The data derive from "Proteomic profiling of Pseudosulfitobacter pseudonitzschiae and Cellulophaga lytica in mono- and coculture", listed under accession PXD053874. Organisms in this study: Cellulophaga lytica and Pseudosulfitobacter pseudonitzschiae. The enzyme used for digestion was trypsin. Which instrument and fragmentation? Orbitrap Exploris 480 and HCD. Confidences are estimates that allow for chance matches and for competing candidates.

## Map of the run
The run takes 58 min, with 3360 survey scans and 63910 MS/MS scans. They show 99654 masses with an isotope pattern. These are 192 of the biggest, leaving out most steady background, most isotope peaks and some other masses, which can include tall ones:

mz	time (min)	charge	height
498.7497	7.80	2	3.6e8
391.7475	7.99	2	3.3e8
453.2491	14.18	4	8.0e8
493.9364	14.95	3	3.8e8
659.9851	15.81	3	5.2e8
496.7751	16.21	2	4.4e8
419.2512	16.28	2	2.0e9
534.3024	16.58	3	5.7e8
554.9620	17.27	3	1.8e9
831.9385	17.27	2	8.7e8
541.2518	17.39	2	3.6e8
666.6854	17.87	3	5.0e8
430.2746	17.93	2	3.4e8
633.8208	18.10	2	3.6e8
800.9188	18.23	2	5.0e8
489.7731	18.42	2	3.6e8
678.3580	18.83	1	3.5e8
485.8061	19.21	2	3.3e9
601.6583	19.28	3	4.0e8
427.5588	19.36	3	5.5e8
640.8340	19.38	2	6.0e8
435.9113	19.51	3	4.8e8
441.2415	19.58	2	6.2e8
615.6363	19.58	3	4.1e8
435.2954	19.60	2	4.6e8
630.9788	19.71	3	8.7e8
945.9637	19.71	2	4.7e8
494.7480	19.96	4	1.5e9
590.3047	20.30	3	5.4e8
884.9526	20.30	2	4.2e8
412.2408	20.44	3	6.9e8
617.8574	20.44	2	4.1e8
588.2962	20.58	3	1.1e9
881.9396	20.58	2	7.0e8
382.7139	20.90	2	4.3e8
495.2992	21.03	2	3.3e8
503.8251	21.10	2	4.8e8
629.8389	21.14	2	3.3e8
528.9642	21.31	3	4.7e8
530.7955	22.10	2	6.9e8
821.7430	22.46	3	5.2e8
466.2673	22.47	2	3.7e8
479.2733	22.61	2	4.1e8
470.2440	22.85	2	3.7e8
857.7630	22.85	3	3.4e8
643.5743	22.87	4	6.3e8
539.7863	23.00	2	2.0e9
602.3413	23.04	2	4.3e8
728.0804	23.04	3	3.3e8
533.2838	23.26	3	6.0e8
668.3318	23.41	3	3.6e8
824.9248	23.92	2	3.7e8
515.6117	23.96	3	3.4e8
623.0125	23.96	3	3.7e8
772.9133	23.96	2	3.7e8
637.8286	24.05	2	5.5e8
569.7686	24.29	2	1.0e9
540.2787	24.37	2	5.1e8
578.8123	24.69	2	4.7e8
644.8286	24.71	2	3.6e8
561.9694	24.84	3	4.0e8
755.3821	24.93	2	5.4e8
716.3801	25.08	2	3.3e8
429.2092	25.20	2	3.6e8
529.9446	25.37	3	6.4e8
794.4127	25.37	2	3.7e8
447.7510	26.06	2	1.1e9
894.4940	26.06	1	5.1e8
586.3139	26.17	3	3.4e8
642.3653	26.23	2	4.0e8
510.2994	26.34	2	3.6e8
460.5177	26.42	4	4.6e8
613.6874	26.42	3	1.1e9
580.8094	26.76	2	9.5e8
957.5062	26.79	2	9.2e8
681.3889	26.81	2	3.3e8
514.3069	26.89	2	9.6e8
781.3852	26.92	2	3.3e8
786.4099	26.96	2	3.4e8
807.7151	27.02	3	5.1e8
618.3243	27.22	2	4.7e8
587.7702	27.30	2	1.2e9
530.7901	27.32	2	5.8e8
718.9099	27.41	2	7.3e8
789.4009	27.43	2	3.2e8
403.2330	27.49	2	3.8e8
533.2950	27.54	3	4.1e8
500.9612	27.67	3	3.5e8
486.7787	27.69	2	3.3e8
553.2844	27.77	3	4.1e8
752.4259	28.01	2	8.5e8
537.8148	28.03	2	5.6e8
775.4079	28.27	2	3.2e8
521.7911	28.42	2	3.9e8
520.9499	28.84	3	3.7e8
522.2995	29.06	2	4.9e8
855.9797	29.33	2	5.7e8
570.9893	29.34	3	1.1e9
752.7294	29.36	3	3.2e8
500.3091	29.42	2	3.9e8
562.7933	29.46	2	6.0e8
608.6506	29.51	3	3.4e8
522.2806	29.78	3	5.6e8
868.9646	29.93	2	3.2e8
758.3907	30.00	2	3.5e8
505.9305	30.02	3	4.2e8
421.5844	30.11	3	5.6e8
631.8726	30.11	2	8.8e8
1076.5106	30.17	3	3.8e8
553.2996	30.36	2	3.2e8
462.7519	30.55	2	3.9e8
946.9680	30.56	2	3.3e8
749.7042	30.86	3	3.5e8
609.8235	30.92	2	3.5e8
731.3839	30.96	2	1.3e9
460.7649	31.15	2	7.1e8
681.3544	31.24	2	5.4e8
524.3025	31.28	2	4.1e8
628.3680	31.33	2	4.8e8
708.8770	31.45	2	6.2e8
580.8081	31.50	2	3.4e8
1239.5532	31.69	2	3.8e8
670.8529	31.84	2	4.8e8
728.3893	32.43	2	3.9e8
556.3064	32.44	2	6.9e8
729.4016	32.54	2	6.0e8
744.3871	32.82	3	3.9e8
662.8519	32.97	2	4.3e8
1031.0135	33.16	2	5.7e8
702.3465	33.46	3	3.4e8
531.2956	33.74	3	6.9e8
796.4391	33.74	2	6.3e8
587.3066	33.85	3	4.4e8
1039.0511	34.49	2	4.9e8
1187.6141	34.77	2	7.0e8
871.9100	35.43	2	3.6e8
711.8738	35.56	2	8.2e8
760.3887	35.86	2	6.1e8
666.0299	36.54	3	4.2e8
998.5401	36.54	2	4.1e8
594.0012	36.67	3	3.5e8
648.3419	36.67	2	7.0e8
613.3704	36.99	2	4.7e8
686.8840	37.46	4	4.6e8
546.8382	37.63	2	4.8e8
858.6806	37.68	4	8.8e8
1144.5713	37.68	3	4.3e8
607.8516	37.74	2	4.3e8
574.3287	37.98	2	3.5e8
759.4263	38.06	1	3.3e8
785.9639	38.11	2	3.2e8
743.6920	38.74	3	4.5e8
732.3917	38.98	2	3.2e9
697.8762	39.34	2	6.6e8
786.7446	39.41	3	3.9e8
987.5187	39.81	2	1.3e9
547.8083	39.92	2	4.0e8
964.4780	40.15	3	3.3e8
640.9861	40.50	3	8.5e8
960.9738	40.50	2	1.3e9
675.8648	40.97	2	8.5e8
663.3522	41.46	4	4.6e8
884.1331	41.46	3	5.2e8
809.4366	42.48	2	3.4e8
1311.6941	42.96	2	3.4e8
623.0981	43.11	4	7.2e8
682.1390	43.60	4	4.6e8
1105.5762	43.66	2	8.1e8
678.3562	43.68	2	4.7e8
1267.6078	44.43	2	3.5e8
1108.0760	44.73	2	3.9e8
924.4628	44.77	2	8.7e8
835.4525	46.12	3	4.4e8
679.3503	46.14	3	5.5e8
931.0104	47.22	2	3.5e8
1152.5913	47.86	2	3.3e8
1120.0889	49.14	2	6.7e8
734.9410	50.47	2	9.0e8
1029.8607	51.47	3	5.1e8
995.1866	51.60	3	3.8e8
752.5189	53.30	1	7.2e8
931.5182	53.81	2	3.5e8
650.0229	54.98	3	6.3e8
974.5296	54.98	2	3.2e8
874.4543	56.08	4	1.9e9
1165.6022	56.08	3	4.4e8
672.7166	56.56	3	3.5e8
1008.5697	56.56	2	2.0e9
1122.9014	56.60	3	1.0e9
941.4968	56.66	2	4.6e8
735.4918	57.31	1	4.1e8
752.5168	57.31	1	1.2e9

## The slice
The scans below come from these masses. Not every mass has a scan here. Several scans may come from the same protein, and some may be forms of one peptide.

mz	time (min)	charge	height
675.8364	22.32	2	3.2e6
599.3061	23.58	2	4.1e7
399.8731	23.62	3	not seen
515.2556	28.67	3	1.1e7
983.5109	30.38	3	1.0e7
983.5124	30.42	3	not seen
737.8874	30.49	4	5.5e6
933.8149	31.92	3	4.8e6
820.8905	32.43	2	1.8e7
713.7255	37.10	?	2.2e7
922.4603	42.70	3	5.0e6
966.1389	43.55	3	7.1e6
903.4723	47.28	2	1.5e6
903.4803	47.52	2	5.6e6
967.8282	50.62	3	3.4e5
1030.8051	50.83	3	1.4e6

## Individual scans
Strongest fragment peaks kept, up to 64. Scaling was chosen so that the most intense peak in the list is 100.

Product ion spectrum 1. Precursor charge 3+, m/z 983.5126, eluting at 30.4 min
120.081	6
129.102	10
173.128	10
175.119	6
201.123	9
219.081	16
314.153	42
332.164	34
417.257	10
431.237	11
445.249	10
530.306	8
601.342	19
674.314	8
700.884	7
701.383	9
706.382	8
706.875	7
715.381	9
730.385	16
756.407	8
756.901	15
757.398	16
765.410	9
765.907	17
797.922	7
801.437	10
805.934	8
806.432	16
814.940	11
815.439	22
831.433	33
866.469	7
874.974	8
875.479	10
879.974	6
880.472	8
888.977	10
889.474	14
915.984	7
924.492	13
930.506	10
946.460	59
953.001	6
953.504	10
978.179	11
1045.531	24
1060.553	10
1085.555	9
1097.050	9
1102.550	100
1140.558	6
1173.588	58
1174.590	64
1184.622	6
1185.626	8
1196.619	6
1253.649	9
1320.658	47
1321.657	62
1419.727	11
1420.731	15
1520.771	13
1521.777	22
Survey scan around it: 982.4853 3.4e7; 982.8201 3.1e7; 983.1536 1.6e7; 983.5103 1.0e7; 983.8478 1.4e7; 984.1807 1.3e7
Possible sequences:
  MSLLNDKKPSNTVTVFAGVDTEAVNAAR - 99%
Protein: Uncharacterized protein (Celly_1600, F0RA80)
Marked peaks:
  120.081 imm(F)
  173.128 internal SL-28
  175.119 y1
  201.123 internal SL
  219.081 b2
  314.153 b3-18
  332.164 b3
  417.257 a4
  431.237 y4
  445.249 b4
  530.306 y5
  601.342 y6
  674.314 b6
  730.385 y7
  765.410 b14^2
  805.934 b15-18^2
  806.432 b15-17^2
  814.940 b15^2
  831.433 y8
  930.506 b8
  946.460 y9
  1045.531 y10
  1102.550 y11
  1173.588 y12
  1174.590 b22^2
  1320.658 y13
  1321.657 y13 13C
  1419.727 y14
  1420.731 y14 13C
  1520.771 y15
  1521.777 y15 13C

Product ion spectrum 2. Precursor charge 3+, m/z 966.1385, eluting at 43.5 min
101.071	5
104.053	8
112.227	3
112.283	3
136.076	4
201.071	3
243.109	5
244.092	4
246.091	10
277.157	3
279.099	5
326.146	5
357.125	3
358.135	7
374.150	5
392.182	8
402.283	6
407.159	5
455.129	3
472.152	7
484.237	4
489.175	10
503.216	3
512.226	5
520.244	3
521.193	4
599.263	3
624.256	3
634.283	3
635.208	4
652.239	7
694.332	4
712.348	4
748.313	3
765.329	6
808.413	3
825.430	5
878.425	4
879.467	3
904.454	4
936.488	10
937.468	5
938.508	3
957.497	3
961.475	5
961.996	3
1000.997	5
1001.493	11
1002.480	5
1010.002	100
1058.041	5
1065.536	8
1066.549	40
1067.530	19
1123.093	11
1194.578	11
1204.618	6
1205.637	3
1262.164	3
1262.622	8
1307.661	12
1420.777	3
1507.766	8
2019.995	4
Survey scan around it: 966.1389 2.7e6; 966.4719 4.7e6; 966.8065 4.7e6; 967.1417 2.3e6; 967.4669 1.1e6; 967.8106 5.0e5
Possible sequences:
  MNQDYIIPNNWSIIEEGFNTDRVK - 99%
Protein: Kojibiose phosphorylase (Celly_2425, F0RHH6)
Marked peaks:
  101.071 imm(Q)
  104.053 imm(M)
  136.076 imm(Y)
  243.109 internal NQ
  244.092 internal QD
  246.091 b2
  277.157 internal YI
  279.099 internal DY
  326.146 internal PNN
  357.125 b3-17
  358.135 internal NQD
  374.150 b3
  392.182 internal DYI
  402.283 y3
  407.159 internal QDY
  472.152 b4-17
  489.175 b4
  512.226 internal PNNW
  520.244 internal QDYI
  635.208 b5-17
  652.239 b5
  765.329 b6
  879.467 y7
  904.454 y15^2
  936.488 y8
  961.475 y16^2
  1000.997 y17-18^2
  1001.493 y17-17^2
  1010.002 y17^2
  1065.536 y9
  1066.549 y18^2
  1123.093 y19^2
  1194.578 y10
  1204.618 y20^2
  1307.661 y11
  1507.766 y13

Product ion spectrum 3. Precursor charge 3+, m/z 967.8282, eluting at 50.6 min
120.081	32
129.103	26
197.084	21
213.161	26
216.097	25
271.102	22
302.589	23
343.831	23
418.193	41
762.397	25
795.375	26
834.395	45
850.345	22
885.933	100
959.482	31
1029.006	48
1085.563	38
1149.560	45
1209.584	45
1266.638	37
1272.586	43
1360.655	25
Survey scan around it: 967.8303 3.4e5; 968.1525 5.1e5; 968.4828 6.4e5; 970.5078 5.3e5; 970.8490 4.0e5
Possible sequences: not identified

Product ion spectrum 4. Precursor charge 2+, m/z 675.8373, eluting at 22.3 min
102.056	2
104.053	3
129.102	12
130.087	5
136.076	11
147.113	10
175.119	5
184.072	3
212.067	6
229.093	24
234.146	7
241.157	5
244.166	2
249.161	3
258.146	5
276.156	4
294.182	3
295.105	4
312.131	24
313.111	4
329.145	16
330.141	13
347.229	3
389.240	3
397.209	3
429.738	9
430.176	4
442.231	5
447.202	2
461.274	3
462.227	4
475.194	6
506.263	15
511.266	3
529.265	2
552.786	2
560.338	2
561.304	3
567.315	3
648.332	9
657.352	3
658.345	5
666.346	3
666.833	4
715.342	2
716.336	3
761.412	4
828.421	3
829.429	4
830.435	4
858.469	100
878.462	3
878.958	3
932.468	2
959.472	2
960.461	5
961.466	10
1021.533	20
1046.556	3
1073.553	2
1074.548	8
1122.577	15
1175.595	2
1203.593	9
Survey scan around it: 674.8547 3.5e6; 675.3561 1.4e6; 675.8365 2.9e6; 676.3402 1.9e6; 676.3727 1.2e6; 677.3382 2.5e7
Possible sequences:
  NNTYPLSVSAER - 99%
Protein: argininosuccinate synthase (Celly_0822, F0RCW7)
Marked peaks:
  102.056 imm(E)
  136.076 imm(Y)
  175.119 y1
  212.067 b2-17
  229.093 b2
  258.146 internal VSA
  312.131 b3-18
  313.111 b3-17
  330.141 b3
  429.738 y8^2
  462.227 y4
  475.194 b4-18
  511.266 y9^2
  552.786 y10-18^2
  561.304 y5
  648.332 y6
  666.833 precursor-18^2
  761.412 y7
  858.469 y8
  1021.533 y9
  1122.577 y10

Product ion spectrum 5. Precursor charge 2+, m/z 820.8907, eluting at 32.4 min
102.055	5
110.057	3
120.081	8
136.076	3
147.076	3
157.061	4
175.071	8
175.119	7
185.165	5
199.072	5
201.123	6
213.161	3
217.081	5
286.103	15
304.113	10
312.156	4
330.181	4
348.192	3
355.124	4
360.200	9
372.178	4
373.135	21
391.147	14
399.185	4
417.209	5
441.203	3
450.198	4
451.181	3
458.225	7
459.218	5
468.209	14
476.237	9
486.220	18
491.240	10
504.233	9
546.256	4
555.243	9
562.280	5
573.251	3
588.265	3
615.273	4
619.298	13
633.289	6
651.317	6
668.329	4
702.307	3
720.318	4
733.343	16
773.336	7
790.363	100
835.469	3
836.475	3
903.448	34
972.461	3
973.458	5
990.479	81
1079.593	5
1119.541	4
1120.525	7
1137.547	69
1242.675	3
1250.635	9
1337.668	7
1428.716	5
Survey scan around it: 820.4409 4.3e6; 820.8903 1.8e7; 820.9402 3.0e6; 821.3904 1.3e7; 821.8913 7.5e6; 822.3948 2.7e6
Possible sequences:
  SSESLFSIGNGAMGQR - 99%
Protein: Kojibiose phosphorylase (Celly_2425, F0RHH6)
Marked peaks:
  102.055 imm(E)
  120.081 imm(F)
  147.076 a2
  157.061 b2-18
  175.071 b2
  175.119 y1
  199.072 internal SE-18
  201.123 internal SL
  217.081 internal SE
  286.103 b3-18
  304.113 b3
  330.181 internal SLF-18
  348.192 internal SLF
  360.200 y3
  373.135 b4-18
  391.147 b4
  476.237 a5
  486.220 b5-18
  491.240 y4
  504.233 b5
  562.280 y5
  619.298 y6
  633.289 b6-18
  720.318 b7-18
  733.343 y7
  773.336 y8-17
  790.363 y8
  903.448 y9
  972.461 y10-18
  973.458 y10-17
  990.479 y10
  1119.541 y11-18
  1120.525 y11-17
  1137.547 y11
  1250.635 y12
  1337.668 y13

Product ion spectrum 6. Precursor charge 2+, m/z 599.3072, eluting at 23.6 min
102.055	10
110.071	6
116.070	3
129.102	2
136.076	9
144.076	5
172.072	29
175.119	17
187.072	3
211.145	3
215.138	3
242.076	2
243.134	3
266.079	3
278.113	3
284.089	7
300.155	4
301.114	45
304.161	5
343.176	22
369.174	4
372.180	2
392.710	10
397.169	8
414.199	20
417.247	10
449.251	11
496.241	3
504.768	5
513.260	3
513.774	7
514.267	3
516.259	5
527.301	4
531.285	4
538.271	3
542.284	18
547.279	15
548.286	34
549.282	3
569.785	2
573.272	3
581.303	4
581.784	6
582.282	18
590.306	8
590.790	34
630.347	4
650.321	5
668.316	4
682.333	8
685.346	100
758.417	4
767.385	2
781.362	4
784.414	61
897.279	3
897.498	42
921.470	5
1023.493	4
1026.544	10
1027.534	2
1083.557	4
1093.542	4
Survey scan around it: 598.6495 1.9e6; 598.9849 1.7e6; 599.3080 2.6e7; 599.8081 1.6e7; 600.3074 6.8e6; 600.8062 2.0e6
Possible sequences:
  NGELVHMIER - 99%
Protein: Uncharacterized protein (Celly_1600, F0RA80)
Marked peaks:
  102.055 imm(E)
  110.071 imm(H)
  144.076 a2
  172.072 b2
  175.119 y1
  187.072 internal GE
  215.138 internal EL-28
  243.134 internal EL
  284.089 b3-17
  300.155 internal GEL
  301.114 b3
  304.161 y2
  343.176 y5^2
  392.710 y6^2
  397.169 b4-17
  414.199 b4
  417.247 y3
  449.251 y7^2
  496.241 b5-17
  504.768 y8-18^2
  513.774 y8^2
  542.284 y9^2
  548.286 y4
  590.306 precursor-18^2
  590.790 precursor-17^2
  650.321 b6
  668.316 y5-17
  685.346 y5
  767.385 y6-17
  781.362 b7
  784.414 y6
  897.498 y7
  1023.493 b9
  1026.544 y8
  1083.557 y9

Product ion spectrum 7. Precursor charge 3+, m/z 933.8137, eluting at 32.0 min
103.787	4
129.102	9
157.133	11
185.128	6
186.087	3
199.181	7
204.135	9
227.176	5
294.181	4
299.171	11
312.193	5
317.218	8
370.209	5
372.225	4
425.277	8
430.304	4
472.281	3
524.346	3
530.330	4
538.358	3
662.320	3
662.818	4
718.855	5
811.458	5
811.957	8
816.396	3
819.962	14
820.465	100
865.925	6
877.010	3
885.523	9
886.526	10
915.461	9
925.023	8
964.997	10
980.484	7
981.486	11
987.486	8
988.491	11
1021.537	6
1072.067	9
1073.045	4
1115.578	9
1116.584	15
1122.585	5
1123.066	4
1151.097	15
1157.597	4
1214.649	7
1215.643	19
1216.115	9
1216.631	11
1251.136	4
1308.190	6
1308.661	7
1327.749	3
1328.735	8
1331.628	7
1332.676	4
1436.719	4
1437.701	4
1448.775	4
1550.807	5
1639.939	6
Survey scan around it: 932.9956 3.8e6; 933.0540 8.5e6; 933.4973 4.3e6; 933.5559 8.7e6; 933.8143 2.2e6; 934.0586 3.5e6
Possible sequences:
  AINAEGTTLVVVNSVC[+71.0371]GC[+71.0371]AAANARPGAK - 90%
Protein: Uncharacterized protein (Celly_1600, F0RA80)
Marked peaks:
  129.102 y1-18
  157.133 a2
  185.128 b2
  299.171 b3
  370.209 b4
  372.225 y4
  816.396 y16^2
  865.925 y17^2
  915.461 y18^2
  964.997 y19^2
  1021.537 y20^2
  1072.067 y21^2
  1122.585 y22^2
  1151.097 y23^2
  1157.597 y12
  1251.136 y25^2
  1331.628 y13

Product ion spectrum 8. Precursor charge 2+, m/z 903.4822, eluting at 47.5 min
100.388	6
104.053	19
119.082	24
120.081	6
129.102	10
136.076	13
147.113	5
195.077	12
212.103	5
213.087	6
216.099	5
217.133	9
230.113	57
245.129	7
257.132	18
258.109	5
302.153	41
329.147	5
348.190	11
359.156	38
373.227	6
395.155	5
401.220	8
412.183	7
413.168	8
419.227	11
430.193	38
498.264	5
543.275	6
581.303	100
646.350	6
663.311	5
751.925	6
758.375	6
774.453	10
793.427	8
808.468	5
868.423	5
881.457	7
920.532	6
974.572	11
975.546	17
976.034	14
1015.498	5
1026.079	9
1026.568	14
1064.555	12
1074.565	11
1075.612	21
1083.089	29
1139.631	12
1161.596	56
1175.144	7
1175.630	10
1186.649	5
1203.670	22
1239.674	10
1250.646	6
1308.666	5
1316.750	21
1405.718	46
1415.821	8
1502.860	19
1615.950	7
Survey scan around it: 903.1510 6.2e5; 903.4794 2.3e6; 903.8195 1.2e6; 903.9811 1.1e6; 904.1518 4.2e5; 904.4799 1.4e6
Possible sequences:
  GLMVPFPPSSPSMALFK - 85%
  another sequence or form - 15%
Protein: Uncharacterized protein (Celly_1600, F0RA80)
Marked peaks:
  104.053 imm(M)
  120.081 imm(F)
  129.102 y1-18
  147.113 y1
  302.153 b3
  359.156 internal SSPS
  373.227 a4
  401.220 b4
  581.303 y11^2
  793.427 y7
  1161.596 y11
  1308.666 y12
  1405.718 y13

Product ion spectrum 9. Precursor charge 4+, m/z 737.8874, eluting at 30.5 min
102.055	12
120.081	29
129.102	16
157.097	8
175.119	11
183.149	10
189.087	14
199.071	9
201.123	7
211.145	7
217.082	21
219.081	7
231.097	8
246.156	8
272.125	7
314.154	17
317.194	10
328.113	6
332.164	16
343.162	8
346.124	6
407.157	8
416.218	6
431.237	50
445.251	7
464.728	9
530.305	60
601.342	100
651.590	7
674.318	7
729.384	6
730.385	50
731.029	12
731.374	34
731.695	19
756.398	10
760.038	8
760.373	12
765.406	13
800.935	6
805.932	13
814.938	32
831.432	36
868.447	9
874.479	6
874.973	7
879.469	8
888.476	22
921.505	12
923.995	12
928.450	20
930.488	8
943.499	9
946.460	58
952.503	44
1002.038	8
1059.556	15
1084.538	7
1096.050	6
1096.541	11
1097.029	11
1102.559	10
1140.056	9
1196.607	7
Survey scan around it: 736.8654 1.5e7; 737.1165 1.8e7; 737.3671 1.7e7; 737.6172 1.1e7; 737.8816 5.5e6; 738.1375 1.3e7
Same neutral mass as scan 1, in a different charge state and at about the same time. The peaks in common include scan 1's y1, y4, y5, y6, y7, y8, y9 and y11.
Possible sequences:
  MSLLNDKKPSNTVTVFAGVDTEAVNAAR - 99%
Protein: Uncharacterized protein (Celly_1600, F0RA80)
Marked peaks:
  102.055 imm(E)
  120.081 imm(F)
  129.102 internal GV-28
  157.097 internal GV
  175.119 y1
  189.087 internal DT-28
  199.071 internal DT-18
  201.123 internal SL
  217.082 internal DT
  219.081 b2
  231.097 internal TE
  246.156 y2
  272.125 internal GVD
  314.154 b3-18
  317.194 y3
  328.113 internal DTE-18
  332.164 b3
  343.162 internal LND
  346.124 internal DTE
  416.218 y8^2
  431.237 y4
  445.251 b4
  464.728 y9-18^2
  530.305 y5
  601.342 y6
  674.318 b6
  730.385 y7
  756.398 b14-18^2
  765.406 b14^2
  805.932 b15-18^2
  814.938 b15^2
  831.432 y8
  879.469 b16-18^2
  888.476 b16^2
  923.995 b17^2
  928.450 y9-18
  943.499 b18-18^2
  946.460 y9
  952.503 b18^2
  1002.038 b19^2
  1059.556 b20^2
  1084.538 y11-18
  1102.559 y11

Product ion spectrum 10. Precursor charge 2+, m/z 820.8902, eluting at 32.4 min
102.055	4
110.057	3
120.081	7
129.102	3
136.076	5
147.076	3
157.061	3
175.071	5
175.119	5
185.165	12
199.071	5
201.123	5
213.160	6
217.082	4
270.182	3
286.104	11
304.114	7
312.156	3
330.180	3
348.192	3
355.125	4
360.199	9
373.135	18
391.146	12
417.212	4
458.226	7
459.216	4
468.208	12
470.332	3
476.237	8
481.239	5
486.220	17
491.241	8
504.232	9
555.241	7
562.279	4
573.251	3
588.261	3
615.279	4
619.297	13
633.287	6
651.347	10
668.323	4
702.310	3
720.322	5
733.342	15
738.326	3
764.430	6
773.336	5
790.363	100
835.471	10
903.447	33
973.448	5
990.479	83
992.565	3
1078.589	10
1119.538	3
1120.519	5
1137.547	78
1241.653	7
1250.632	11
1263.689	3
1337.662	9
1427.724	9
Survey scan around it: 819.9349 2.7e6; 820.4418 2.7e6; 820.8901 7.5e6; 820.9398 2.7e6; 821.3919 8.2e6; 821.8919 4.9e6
The same precursor as scan 5 and at about the same time. The peaks in common include scan 5's y6, y7, y8, y9, y10, y11, y12 and y13.
Possible sequences:
  SSESLFSIGNGAMGQR - 99%
Protein: Kojibiose phosphorylase (Celly_2425, F0RHH6)
Marked peaks:
  102.055 imm(E)
  120.081 imm(F)
  147.076 a2
  157.061 b2-18
  175.071 b2
  175.119 y1
  199.071 internal SE-18
  201.123 internal SL
  217.082 internal SE
  286.104 b3-18
  304.114 b3
  330.180 internal SLF-18
  348.192 internal SLF
  360.199 y3
  373.135 b4-18
  391.146 b4
  476.237 a5
  486.220 b5-18
  491.241 y4
  504.232 b5
  562.279 y5
  619.297 y6
  633.287 b6-18
  720.322 b7-18
  733.342 y7
  738.326 b7
  773.336 y8-17
  790.363 y8
  903.447 y9
  973.448 y10-17
  990.479 y10
  1119.538 y11-18
  1120.519 y11-17
  1137.547 y11
  1250.632 y12
  1337.662 y13

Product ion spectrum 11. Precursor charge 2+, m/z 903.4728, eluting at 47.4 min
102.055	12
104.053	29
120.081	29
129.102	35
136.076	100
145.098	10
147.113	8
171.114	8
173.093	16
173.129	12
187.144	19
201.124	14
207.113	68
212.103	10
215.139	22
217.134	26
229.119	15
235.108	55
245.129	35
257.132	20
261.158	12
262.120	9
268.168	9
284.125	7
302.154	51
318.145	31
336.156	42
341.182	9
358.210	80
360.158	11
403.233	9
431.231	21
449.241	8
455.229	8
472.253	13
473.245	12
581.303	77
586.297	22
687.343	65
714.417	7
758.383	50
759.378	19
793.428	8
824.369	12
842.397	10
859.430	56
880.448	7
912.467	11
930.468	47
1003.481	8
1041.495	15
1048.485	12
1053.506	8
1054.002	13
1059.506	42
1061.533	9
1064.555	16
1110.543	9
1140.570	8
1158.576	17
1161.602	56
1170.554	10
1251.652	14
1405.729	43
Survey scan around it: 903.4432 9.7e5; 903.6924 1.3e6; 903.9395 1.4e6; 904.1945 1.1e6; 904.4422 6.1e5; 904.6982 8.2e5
Same precursor as scan 8 and at about the same time. Recurring here: that scan's b3, y1, y7, y11, y11^2 and y13.
Possible sequences:
  GLMVPFPPSSPSMALFK - 99%
Protein: Uncharacterized protein (Celly_1600, F0RA80)
Marked peaks:
  104.053 imm(M)
  120.081 imm(F)
  129.102 y1-18
  147.113 y1
  171.114 b2
  302.154 b3
  581.303 y11^2
  793.428 y7
  880.448 y8
  1064.555 y10
  1161.602 y11
  1405.729 y13
Another precursor seems to contribute: YATLMDFFDEKQSYKLDPFLVEATATNNPNK, charge 4, m/z 903.44; its peaks: b2 235.108, y2 261.158, b3 336.156, y3 358.210, b4 449.241, y4 472.253, y5 586.297, y6 687.343, y7 758.383, y8 859.430, y9 930.468, y10 1059.506, y11 1158.576

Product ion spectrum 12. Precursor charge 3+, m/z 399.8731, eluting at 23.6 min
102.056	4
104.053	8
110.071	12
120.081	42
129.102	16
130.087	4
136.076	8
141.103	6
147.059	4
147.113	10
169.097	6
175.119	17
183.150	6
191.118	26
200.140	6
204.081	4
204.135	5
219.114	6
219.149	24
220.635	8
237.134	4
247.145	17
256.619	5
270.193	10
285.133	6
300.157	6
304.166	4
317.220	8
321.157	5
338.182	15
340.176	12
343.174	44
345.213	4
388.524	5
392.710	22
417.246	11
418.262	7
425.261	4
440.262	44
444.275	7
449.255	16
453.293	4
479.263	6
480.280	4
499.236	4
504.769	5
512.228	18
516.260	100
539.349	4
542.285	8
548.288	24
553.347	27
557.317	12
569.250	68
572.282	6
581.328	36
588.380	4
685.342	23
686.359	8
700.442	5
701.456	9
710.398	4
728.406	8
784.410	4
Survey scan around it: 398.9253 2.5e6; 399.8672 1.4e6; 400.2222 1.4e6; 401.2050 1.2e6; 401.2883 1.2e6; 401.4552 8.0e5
Same neutral mass as scan 6, in a different charge state and at about the same time. Shared peaks include scan 6's y3, y4, y5, y5^2, y6, y6^2, y7^2 and y9^2.
Possible sequences:
  NGELVHMIER - 99%
Protein: Uncharacterized protein (Celly_1600, F0RA80)
Marked peaks:
  102.056 imm(E)
  104.053 imm(M)
  110.071 imm(H)
  175.119 y1
  300.157 internal GEL
  304.166 y2
  343.174 y5^2
  392.710 y6^2
  417.246 y3
  449.255 y7^2
  479.263 internal ELVH
  504.769 y8-18^2
  542.285 y9^2
  548.288 y4
  685.342 y5
  784.410 y6

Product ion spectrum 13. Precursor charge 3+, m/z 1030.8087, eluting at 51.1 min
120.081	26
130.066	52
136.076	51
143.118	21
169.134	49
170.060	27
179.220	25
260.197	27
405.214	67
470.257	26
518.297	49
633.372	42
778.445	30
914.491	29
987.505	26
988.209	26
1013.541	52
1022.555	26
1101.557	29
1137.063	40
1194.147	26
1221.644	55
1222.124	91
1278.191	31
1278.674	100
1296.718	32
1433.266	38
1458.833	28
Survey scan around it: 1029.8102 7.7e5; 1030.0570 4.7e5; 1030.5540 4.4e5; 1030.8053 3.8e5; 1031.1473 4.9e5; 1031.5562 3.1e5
Possible sequences:
  HDLMNASFGSYGEMNKGWTADDAKGFIK - 60%
  another sequence or form - 40%
Protein: argininosuccinate synthase (Celly_0822, F0RCW7), if the peptide is right
Marked peaks:
  120.081 imm(F)
  136.076 imm(Y)
  260.197 y2
  778.445 y7

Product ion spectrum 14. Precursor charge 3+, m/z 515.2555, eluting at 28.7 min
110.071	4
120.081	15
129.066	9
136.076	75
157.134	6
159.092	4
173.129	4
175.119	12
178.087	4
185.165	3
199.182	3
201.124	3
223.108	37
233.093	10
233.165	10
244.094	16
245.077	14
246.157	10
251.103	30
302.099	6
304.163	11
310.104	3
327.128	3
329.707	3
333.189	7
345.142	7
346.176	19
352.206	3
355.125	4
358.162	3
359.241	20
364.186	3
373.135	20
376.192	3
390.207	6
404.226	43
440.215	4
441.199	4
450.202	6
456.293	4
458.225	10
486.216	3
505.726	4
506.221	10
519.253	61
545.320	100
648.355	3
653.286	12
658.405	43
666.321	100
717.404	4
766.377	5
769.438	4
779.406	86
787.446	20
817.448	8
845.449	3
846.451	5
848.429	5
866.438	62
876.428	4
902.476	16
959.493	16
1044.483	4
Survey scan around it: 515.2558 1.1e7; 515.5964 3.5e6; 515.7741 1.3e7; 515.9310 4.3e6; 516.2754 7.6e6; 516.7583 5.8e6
Possible sequences: no confident match
A peptide near this m/z would explain some peaks: AGDEIWIAR, charge 2, m/z 515.77; its peaks: b2 129.066, y1 175.119, b3 244.094, y2 246.157, y3 359.241, b4 373.135, b5 486.216, y4 545.320, y5 658.405, y6 787.446, y7 902.476, y8 959.493

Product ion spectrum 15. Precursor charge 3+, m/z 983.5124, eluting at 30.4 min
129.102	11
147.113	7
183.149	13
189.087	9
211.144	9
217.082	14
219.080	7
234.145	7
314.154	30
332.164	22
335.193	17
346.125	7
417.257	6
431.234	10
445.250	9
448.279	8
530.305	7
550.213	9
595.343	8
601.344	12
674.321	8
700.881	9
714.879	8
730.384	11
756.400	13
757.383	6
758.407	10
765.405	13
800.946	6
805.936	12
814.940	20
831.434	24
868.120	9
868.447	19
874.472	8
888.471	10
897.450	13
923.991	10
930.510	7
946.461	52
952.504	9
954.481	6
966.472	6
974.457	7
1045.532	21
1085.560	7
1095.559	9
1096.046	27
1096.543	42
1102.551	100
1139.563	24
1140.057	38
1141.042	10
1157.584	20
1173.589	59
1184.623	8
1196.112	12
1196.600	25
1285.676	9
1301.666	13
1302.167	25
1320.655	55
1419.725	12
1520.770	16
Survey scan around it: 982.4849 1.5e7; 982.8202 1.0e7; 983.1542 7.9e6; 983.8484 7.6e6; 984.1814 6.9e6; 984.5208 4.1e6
The same precursor as scan 1 and at about the same time. Shared peaks include scan 1's y8, y9, y10, y11, y12, y13, y14 and y15.
Possible sequences:
  MSLLNDKKPSNTVTVFAGVDTEAVNAAR - 99%
Protein: Uncharacterized protein (Celly_1600, F0RA80)
Marked peaks:
  189.087 internal DT-28
  217.082 internal DT
  219.080 b2
  314.154 b3-18
  332.164 b3
  346.125 internal DTE
  417.257 a4
  431.234 y4
  445.250 b4
  530.305 y5
  601.344 y6
  674.321 b6
  714.879 b13^2
  730.384 y7
  756.400 b14-18^2
  765.405 b14^2
  805.936 b15-18^2
  814.940 b15^2
  831.434 y8
  888.471 b16^2
  923.991 b17^2
  930.510 b8
  946.461 y9
  952.504 b18^2
  1045.532 y10
  1102.551 y11
  1173.589 y12
  1320.655 y13
  1419.725 y14
  1520.770 y15

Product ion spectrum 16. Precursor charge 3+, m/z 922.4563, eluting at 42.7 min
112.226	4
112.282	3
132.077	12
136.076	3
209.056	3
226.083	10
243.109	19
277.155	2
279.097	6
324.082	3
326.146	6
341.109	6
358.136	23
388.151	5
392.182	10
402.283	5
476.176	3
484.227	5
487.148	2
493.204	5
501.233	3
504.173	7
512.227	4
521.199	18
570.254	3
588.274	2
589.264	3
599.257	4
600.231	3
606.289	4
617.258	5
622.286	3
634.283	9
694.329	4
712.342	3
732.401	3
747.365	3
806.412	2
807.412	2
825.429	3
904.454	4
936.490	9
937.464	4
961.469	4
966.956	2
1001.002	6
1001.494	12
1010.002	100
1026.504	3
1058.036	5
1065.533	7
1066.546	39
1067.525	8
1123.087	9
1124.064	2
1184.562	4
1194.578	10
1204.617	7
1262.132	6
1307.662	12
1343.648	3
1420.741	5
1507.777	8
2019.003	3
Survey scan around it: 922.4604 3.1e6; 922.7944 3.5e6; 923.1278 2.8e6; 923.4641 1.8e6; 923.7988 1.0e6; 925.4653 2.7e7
Against scan 2, this peptide measures about 131.05 Da lighter. Recurring here: scan 2's y11, y13, y15^2, y16^2, y17^2, y18^2, y19^2 and y20^2. Shifted by that mass: that scan's b3 to 243.109 (b2 here), b4 to 358.136 (b3 here), b5 to 521.199 (b4 here), b6 to 634.283 (b5 here).
Possible sequences:
  NQDYIIPNNWSIIEEGFNTDRVK - 99%
Protein: Kojibiose phosphorylase (Celly_2425, F0RHH6)
Marked peaks:
  136.076 imm(Y)
  226.083 b2-17
  243.109 b2
  277.155 internal YI
  279.097 internal DY
  326.146 internal PNN
  341.109 b3-17
  358.136 b3
  392.182 internal DYI
  402.283 y3
  493.204 a4
  504.173 b4-17
  512.227 internal PNNW
  521.199 b4
  599.257 internal PNNWS
  606.289 a5
  617.258 b5-17
  634.283 b5
  712.342 internal PNNWSI
  732.401 y6
  747.365 b6
  904.454 y15^2
  936.490 y8
  961.469 y16^2
  1001.002 y17-18^2
  1001.494 y17-17^2
  1010.002 y17^2
  1058.036 y18-17^2
  1065.533 y9
  1066.546 y18^2
  1123.087 y19^2
  1194.578 y10
  1204.617 y20^2
  1262.132 y21^2
  1307.662 y11
  1420.741 y12
  1507.777 y13
  2019.003 y17

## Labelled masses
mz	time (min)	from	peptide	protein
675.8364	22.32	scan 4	NNTYPLSVSAER	argininosuccinate synthase (F0RCW7)
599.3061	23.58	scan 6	NGELVHMIER	Uncharacterized protein (F0RA80)
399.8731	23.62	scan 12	NGELVHMIER	Uncharacterized protein (F0RA80)
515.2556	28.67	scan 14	not assigned	-
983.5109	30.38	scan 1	MSLLNDKKPSNTVTVFAGVDTEAVNAAR	Uncharacterized protein (F0RA80)
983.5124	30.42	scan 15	MSLLNDKKPSNTVTVFAGVDTEAVNAAR	Uncharacterized protein (F0RA80)
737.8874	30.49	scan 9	MSLLNDKKPSNTVTVFAGVDTEAVNAAR	Uncharacterized protein (F0RA80)
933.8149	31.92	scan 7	AINAEGTTLVVVNSVC[+71.0371]GC[+71.0371]AAANARPGAK	Uncharacterized protein (F0RA80)
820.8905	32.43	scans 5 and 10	SSESLFSIGNGAMGQR	Kojibiose phosphorylase (F0RHH6)
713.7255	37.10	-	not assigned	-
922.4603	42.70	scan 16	NQDYIIPNNWSIIEEGFNTDRVK	Kojibiose phosphorylase (F0RHH6)
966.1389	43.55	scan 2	MNQDYIIPNNWSIIEEGFNTDRVK	Kojibiose phosphorylase (F0RHH6)
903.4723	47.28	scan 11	GLMVPFPPSSPSMALFK	Uncharacterized protein (F0RA80)
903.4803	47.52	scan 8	GLMVPFPPSSPSMALFK	Uncharacterized protein (F0RA80)
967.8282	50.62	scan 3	not assigned	-
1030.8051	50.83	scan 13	HDLMNASFGSYGEMNKGWTADDAKGFIK (uncertain)	argininosuccinate synthase (F0RCW7), if the peptide is right

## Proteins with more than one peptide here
- Scans 1, 6, 7, 8, 9, 11, 12 and 15: 4 peptides of Uncharacterized protein (Celly_1600, F0RA80). These scans cover residues 31-113 of its 136 residues.
- Scans 2, 5, 10 and 16: 3 peptides of Kojibiose phosphorylase (Celly_2425, F0RHH6). These scans cover residues 1-40 of its 767 residues.